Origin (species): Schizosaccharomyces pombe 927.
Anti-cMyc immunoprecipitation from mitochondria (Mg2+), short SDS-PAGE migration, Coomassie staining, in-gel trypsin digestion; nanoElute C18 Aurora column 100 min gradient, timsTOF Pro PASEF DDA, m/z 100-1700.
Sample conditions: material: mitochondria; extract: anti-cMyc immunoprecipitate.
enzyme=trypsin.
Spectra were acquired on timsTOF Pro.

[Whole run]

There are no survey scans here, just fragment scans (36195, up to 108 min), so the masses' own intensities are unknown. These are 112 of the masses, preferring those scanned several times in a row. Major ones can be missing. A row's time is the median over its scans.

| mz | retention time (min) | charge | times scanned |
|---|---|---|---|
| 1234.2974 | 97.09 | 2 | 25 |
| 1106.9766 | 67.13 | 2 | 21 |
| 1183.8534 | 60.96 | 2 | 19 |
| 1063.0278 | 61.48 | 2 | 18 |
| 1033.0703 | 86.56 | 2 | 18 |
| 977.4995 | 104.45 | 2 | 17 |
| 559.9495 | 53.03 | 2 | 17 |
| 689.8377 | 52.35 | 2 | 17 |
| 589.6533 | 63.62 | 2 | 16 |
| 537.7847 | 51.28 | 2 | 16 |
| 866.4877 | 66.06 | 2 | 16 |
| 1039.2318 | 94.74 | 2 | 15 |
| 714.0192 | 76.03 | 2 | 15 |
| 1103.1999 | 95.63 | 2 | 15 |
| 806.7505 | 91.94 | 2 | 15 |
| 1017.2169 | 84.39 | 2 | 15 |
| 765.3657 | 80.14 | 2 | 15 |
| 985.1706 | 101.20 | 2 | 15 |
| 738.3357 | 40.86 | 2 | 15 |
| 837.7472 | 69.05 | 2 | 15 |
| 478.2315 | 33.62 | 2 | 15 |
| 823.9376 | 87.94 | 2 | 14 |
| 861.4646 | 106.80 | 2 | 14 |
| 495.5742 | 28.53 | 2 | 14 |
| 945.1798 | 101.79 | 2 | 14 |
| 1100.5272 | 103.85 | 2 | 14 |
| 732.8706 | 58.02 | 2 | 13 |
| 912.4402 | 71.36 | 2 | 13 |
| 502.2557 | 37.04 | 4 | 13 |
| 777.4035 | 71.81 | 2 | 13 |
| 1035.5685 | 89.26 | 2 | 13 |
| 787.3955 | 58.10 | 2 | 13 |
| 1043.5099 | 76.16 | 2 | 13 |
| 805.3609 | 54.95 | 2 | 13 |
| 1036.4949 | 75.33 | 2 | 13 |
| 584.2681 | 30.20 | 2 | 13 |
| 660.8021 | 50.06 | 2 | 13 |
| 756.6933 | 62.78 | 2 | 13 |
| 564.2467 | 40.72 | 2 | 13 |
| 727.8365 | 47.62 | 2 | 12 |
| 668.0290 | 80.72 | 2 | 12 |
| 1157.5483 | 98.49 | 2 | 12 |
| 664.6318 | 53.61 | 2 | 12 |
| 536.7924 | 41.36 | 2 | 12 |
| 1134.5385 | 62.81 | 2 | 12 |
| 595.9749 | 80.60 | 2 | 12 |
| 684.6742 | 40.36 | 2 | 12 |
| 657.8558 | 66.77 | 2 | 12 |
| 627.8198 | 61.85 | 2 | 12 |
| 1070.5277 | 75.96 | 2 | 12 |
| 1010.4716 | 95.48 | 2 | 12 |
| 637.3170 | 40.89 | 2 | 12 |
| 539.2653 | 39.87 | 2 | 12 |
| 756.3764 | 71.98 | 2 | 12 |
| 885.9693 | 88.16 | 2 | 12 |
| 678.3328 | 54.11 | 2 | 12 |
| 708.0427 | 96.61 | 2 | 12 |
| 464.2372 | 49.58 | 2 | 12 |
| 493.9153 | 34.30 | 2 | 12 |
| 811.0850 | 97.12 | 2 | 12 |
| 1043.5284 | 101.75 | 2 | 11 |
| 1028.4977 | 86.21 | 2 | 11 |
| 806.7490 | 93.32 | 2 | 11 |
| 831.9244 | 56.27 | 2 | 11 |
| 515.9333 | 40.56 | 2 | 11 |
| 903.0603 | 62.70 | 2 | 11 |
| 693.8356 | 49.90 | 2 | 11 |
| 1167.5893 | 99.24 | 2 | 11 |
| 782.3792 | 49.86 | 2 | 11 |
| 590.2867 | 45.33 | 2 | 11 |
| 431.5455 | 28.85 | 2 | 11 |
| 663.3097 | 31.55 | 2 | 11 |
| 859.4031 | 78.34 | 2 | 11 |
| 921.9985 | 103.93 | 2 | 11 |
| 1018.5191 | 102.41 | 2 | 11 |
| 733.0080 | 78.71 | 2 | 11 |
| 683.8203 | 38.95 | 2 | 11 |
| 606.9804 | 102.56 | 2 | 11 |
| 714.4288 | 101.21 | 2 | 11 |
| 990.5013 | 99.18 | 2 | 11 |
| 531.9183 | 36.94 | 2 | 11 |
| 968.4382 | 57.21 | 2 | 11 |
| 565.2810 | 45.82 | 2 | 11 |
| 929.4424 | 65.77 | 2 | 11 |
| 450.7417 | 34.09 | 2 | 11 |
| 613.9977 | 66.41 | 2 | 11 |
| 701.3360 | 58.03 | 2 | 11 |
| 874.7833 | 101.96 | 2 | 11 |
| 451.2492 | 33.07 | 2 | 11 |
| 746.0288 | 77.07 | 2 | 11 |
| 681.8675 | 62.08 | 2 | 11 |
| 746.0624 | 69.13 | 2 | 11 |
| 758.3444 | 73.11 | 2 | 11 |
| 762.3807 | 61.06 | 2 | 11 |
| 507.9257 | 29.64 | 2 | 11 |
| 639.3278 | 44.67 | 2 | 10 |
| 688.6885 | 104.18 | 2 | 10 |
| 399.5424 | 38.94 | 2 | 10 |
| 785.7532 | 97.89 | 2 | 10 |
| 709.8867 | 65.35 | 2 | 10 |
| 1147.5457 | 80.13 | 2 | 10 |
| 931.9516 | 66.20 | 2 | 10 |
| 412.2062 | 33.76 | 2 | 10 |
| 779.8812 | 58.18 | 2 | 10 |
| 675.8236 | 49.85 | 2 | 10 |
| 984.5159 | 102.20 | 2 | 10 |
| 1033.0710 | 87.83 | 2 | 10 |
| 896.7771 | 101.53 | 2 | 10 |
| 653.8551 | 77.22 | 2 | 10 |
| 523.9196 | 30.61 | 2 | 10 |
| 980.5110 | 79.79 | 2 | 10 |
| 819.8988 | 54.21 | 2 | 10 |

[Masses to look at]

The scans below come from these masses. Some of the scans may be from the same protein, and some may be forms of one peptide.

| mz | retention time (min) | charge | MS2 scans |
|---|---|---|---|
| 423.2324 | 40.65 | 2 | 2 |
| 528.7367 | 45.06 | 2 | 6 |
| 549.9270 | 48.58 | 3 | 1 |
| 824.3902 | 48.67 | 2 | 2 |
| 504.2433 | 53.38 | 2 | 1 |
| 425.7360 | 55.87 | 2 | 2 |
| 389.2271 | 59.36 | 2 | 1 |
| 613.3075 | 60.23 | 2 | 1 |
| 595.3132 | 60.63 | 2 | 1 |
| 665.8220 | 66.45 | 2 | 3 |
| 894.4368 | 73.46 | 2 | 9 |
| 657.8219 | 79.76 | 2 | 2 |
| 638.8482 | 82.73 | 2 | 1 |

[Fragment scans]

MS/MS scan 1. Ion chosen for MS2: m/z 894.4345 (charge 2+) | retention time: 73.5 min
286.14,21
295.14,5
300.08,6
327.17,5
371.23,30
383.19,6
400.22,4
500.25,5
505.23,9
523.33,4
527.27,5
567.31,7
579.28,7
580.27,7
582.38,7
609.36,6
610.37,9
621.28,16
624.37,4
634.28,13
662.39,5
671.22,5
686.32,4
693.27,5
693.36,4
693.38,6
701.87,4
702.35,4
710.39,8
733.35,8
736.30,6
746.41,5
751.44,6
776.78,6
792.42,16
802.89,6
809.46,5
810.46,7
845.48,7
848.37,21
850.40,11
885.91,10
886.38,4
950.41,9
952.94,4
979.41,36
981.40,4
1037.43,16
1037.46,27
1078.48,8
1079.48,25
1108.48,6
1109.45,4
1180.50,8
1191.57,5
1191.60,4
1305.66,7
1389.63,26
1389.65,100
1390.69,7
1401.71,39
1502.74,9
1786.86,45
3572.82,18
Ranked matches:
#1 LDGLPLAASVDDESTER (prob. 0.99)
Assigned peaks:
y5	621.28
y6 +D	736.30
y8 +VD	950.41
y9 +S	1037.43
y10 +A	1108.48
y13 +PLA	1389.65
y14 +L	1502.74
b3 +LDG	286.14
b6 +LPL	609.36
b8 +AA	751.44
y13-H2O(2+)	686.32
b7-H2O	662.39
p-NH3(2+)	885.91
int(DGLP)	383.19
Likely interfering peptide: ANNSPILVMDVEGTDGR (2+), giving y6 634.28, y7 733.35, b8 809.46, y8 848.37, y9 979.41, y10 1078.48, y11 1191.57, y13 1401.71

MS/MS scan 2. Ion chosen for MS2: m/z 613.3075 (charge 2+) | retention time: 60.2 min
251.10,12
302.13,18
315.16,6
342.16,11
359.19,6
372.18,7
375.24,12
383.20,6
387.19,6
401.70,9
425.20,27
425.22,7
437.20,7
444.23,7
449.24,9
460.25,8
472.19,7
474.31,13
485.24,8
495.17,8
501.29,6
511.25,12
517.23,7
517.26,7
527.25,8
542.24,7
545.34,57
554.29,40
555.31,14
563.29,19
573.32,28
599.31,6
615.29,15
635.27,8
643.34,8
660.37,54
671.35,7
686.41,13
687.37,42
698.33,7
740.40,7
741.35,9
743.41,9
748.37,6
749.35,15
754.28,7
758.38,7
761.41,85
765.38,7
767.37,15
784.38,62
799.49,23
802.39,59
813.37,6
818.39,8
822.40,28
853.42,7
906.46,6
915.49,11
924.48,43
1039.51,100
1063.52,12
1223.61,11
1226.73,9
Ranked matches:
#1 SVDYTDAVSLR (prob. 0.99)
Assigned peaks:
y3 +SLR	375.24
y4 +V	474.31
y5 +A	545.34
y6 +D	660.37
y7 +T	761.41
y8 +Y	924.48
y9 +D	1039.51
b3 +SVD	302.13
y6-NH3	643.34
y7-H2O	743.41
y8-H2O	906.46
y9-H2O(2+)	511.25
int(DYTD)	495.17

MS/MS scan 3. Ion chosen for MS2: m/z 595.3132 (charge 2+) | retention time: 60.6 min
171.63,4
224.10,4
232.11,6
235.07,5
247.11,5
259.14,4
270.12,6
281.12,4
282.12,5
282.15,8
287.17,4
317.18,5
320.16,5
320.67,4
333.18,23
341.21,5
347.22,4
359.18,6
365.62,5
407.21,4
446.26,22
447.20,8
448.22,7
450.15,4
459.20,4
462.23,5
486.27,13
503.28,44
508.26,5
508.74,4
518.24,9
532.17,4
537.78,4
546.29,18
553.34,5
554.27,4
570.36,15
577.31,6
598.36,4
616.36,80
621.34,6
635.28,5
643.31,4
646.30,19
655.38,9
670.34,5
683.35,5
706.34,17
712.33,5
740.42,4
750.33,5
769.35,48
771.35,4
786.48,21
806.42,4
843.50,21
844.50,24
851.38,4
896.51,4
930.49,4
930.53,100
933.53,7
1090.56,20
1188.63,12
Ranked matches:
#1 VC[+57.0215]SGGILGLGEK (prob. 0.99)
Assigned peaks:
y3 +GEK	333.18
y4 +L	446.26
y5 +G	503.28
y6 +L	616.36
y8 +GI	786.48
y9 +G	843.50
y10 +S	930.53
y11 +C[+57.0215]	1090.56
y6-H2O	598.36
a2	232.11

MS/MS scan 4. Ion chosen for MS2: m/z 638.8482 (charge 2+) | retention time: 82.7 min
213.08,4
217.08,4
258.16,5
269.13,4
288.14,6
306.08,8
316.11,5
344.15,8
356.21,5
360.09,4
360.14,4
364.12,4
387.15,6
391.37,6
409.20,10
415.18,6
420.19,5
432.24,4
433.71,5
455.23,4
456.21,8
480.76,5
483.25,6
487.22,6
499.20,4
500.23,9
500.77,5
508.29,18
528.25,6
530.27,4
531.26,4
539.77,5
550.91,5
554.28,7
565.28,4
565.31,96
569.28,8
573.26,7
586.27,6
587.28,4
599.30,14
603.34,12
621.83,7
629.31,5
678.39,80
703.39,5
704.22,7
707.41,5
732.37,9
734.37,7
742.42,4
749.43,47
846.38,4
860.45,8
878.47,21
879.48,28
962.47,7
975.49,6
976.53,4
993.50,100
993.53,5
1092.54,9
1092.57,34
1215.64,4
Ranked matches:
#1 ALVDEAIGSFVR (prob. 0.99)
Assigned peaks:
y4	508.29
y5 +G	565.31
y6 +I	678.39
y7 +A	749.43
y8 +E	878.47
y9 +D	993.50
y10 +V	1092.57
y11(2+) +L	603.34
b6	599.30
y8-H2O	860.45
y9-H2O	975.49
int(DEA)	316.11
int(VDE)	344.15
int(VDEA)	415.18

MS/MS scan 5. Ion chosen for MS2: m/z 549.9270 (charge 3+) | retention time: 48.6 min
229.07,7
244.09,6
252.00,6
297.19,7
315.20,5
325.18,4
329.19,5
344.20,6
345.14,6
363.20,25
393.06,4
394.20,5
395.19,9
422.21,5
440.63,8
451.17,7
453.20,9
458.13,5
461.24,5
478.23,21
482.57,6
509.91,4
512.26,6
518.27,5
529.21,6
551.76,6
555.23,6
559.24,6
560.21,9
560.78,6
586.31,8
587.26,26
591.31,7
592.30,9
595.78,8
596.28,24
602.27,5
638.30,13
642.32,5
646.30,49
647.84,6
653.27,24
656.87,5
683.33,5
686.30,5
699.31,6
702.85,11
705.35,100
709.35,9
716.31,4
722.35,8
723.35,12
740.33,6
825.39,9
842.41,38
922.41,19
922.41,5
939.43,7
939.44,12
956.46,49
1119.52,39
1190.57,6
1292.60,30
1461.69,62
Ranked matches:
#1 DAGLTAYNHNLDTSR (prob. 0.99)
Assigned peaks:
y3 +TSR	363.20
y4 +D	478.23
y5 +L	591.31
y6 +N	705.35
y7 +H	842.41
y8 +N	956.46
y9 +Y	1119.52
y10 +A	1190.57
y10(2+)	595.78
y11(2+) +T	646.30
y12(2+) +L	702.85
y13 +G	1461.69
b3 +DAG	244.09
y7-NH3	825.39
y8-NH3	939.43
y10-NH3(2+)	587.26
y13-H2O(2+)	722.35
int(YNHN)	529.21

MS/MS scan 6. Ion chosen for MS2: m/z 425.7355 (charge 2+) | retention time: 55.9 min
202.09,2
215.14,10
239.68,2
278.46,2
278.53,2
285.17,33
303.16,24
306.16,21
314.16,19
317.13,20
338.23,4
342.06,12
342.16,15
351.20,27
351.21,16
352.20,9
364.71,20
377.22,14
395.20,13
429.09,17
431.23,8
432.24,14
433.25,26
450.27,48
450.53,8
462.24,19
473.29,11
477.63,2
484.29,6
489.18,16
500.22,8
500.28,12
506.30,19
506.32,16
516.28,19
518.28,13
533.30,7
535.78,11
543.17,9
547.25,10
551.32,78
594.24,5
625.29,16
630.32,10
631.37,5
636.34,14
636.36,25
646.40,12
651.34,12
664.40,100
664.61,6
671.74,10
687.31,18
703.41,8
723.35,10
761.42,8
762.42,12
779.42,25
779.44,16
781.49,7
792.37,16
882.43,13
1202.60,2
Ranked matches:
#1 ADLTVGFK (prob. 0.99)
Assigned peaks:
y3 +GFK	351.20
y4 +V	450.27
y5 +T	551.32
y6 +L	664.40
y7 +D	779.42
b5	500.28
y4-NH3	433.25
y5-H2O	533.30
y6-H2O	646.40
y7-H2O	761.42

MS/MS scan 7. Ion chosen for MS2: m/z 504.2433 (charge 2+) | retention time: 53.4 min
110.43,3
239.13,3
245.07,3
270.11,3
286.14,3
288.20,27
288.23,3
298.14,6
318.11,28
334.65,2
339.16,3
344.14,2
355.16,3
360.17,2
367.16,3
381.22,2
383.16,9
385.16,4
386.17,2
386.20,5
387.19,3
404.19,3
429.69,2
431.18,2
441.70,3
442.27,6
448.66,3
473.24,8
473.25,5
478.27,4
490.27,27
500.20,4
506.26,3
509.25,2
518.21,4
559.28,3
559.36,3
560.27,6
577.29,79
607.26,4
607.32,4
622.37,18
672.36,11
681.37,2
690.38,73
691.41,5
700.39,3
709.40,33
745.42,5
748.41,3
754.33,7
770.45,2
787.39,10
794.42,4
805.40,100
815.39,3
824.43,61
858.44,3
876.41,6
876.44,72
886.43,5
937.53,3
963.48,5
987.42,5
Ranked matches:
#1 MADLSSDLR (prob. 0.99)
Assigned peaks:
y2 +LR	288.20
y4 +SD	490.27
y5 +S	577.29
y6 +L	690.38
y7 +D	805.40
y8 +A	876.44
b3 +MAD	318.11
y3-NH3	386.20
y4-NH3	473.24
y5-H2O	559.28
y5-NH3	560.27
y6-H2O	672.36
y7-H2O	787.39
y8-H2O	858.44

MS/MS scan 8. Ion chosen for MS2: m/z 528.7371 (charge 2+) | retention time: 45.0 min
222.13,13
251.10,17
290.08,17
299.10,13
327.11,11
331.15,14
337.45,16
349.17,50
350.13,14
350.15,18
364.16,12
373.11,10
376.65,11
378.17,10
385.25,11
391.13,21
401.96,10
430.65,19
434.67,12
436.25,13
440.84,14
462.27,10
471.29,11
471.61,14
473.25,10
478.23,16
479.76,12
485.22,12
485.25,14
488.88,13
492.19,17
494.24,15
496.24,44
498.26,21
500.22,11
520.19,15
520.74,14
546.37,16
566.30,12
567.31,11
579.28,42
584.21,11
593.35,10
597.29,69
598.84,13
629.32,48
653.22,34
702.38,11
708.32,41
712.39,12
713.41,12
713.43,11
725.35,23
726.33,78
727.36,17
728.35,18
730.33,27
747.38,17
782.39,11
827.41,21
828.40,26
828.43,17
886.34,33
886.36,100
Ranked matches:
#1 GLC[+57.0215]ETFDSK (prob. 0.99)
Assigned peaks:
y3 +DSK	349.17
y4 +F	496.24
y5 +T	597.29
y6 +E	726.33
y7 +C[+57.0215]	886.36
b3 +GLC[+57.0215]	331.15
y4-H2O	478.23
y5-H2O	579.28
y6-H2O	708.32
int(C[+57.0215]ET)	391.13

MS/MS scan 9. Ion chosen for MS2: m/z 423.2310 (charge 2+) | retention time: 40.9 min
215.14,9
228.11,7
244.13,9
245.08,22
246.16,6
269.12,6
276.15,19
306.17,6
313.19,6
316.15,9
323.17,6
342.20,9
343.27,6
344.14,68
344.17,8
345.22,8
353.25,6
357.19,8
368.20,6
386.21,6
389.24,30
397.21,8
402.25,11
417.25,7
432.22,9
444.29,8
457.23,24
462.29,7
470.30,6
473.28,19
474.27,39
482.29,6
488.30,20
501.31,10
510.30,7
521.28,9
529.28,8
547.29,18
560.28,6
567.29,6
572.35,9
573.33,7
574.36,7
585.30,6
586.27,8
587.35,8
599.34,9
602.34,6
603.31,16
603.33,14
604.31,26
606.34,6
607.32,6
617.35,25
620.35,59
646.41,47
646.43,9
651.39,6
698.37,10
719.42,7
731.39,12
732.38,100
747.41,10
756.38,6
Ranked matches:
#1 IDEVLEK (prob. 0.99)
Assigned peaks:
y2 +EK	276.15
y3 +L	389.24
y4 +V	488.30
y5 +E	617.35
y6 +D	732.38
b4	457.23
y4-H2O	470.30
y5-H2O	599.34
int(EVL)	342.20
int(DEV)	344.14

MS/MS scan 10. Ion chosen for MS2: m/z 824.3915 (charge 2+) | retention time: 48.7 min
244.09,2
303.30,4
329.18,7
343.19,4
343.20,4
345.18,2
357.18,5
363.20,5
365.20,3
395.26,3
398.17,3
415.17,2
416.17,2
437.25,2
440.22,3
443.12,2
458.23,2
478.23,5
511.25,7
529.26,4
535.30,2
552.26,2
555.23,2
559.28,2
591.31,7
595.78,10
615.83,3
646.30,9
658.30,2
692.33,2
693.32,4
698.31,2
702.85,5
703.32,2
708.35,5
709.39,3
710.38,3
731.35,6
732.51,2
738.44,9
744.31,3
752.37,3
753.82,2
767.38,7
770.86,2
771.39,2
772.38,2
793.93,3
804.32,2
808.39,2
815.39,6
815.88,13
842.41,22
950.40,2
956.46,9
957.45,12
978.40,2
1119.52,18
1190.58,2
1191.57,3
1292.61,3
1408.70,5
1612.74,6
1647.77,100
Same neutral mass as scan 5, at another charge and at about the same time. Recurring here: scan 5's y4, y5, y7, y8, y9, y10(2+), y11(2+) and y12(2+).
Ranked matches:
#1 DAGLTAYNHNLDTSR (prob. 0.99)
Assigned peaks:
y3 +TSR	363.20
y4 +D	478.23
y5 +L	591.31
y7 +HN	842.41
y8 +N	956.46
y9 +Y	1119.52
y10(2+) +A	595.78
y11(2+) +T	646.30
y12(2+) +L	702.85
y13(2+) +G	731.35
b3 +DAG	244.09
b4 +L	357.18
b5 +T	458.23
b6 +A	529.26
b7 +Y	692.33
y3-H2O	345.18
b5-H2O	440.22
b6-H2O	511.25
a4	329.18
p-H2O(2+)	815.39
p-NH3(2+)	815.88
p	1647.77

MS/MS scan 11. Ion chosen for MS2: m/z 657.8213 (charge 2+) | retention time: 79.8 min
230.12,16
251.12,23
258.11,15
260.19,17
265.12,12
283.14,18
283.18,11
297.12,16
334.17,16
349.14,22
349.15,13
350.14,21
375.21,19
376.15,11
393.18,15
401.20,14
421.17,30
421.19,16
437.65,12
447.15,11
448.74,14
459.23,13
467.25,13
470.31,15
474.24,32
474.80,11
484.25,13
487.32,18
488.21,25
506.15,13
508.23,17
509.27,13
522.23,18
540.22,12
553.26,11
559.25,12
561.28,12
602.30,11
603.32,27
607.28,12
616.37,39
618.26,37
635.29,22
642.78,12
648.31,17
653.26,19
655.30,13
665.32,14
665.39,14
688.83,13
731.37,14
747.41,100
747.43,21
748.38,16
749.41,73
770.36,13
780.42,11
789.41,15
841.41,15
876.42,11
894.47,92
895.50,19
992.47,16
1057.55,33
Ranked matches:
#1 AGEYFMENLIK (prob. 0.99)
Assigned peaks:
y2 +IK	260.19
y4 +NL	487.32
y5 +E	616.37
y6 +M	747.41
y7 +F	894.47
y8 +Y	1057.55
b3 +AGE	258.11
b4 +Y	421.17
y4-NH3	470.31
a3	230.12
a4	393.18
int(GEY)	350.14
int(MENL)	488.21

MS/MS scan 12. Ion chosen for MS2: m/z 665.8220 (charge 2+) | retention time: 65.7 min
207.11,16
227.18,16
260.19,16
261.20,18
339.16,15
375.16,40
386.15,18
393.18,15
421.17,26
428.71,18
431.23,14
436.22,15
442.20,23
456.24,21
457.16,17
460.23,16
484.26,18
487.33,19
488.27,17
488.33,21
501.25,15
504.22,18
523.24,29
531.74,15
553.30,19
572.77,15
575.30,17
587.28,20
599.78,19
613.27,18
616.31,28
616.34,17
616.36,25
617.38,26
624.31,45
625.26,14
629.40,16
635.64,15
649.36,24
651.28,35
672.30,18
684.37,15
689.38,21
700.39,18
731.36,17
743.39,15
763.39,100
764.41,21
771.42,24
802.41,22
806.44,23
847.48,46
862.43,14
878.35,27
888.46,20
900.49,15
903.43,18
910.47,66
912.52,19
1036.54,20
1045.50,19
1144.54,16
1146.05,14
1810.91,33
Compared with scan 11, the neutral mass is about 16.00 Da heavier. The peaks in common include that scan's b4, y2, y4 and y5. Shifted by that mass: that scan's y6 to 763.39, y7 to 910.47.
Ranked matches:
#1 AGEYFM[+15.9949]ENLIK (prob. 0.99)
Assigned peaks:
y2 +IK	260.19
y4 +NL	487.33
y5 +E	616.36
y6 +M[+15.9949]	763.39
y7 +F	910.47
b4	421.17
a4	393.18

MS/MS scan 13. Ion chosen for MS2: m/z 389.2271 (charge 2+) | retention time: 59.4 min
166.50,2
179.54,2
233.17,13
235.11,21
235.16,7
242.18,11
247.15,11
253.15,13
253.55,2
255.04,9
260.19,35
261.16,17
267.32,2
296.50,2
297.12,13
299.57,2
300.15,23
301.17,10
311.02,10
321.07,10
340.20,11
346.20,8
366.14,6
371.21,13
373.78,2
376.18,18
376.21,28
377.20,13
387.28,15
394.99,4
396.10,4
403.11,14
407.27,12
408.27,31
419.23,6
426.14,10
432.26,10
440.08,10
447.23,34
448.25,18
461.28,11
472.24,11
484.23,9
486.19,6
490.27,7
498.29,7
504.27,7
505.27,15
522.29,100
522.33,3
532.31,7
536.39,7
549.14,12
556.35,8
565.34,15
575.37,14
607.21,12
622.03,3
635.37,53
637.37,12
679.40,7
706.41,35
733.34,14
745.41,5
Ranked matches:
#1 AAIDFIK (prob. 0.98)
Assigned peaks:
y2 +IK	260.19
y3 +F	407.27
y4 +D	522.29
y5 +I	635.37
y6 +A	706.41
y2-H2O	242.18
y4-NH3	505.27
int(AID)	300.15

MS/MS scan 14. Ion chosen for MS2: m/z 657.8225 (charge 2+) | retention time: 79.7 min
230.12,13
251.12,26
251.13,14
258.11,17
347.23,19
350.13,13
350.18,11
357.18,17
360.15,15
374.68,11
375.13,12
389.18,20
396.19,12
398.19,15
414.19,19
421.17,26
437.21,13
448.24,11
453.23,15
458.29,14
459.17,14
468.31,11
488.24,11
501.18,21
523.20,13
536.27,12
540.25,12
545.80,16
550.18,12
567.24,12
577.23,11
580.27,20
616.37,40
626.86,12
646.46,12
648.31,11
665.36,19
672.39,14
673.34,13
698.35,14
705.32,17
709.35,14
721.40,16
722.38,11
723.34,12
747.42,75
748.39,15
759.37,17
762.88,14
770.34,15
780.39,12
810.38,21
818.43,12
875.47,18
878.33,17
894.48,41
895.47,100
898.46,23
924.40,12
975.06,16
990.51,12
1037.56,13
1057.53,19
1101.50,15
The same precursor as scan 11 and at about the same time. The peaks in common include that scan's b3, b4, y5, y6, y7 and y8.
Ranked matches:
#1 AGEYFMENLIK (prob. 0.90)
Assigned peaks:
y5	616.37
y6 +M	747.42
y7 +F	894.48
y8 +Y	1057.53
b3 +AGE	258.11
b4 +Y	421.17

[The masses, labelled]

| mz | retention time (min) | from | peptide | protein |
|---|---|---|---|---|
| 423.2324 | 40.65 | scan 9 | IDEVLEK | bio2 |
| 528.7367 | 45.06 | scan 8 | GLC[+57.0215]ETFDSK | coq10 |
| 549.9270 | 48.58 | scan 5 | DAGLTAYNHNLDTSR | bio2 |
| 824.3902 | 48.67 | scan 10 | DAGLTAYNHNLDTSR | bio2 |
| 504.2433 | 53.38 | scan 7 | MADLSSDLR | sec22 |
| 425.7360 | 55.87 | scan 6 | ADLTVGFK | coq10 |
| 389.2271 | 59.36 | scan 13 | AAIDFIK | rrp12 |
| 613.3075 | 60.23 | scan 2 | SVDYTDAVSLR | rrp12 |
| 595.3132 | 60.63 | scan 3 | VC[+57.0215]SGGILGLGEK | bio2 |
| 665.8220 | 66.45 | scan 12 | AGEYFM[+15.9949]ENLIK | lip5 |
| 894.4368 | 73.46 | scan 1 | LDGLPLAASVDDESTER | sec22 |
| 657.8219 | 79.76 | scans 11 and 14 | AGEYFMENLIK | lip5 |
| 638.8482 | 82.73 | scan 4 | ALVDEAIGSFVR | rrp12 |

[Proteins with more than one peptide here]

- Scans 1 and 7: 2 peptides of Protein transport protein sec22 (sec22, Q9Y7L0). These scans cover residues 10-26 and 165-173 of its 215 residues.
- Scans 2, 4 and 13: 3 peptides of Putative ribosomal RNA-processing protein 12 (rrp12, Q9C0X8). These scans cover residues 265-275, 425-436 and 885-891 of its 1163 residues.
- Scans 3, 5, 9 and 10: 3 peptides of Biotin synthase (bio2, O59778). These scans cover residues 94-100, 162-176 and 205-216 of its 363 residues.
- Scans 6 and 8: 2 peptides of Coenzyme Q-binding protein coq10, mitochondrial (coq10, Q9USM9). These scans cover residues 61-77 of its 164 residues.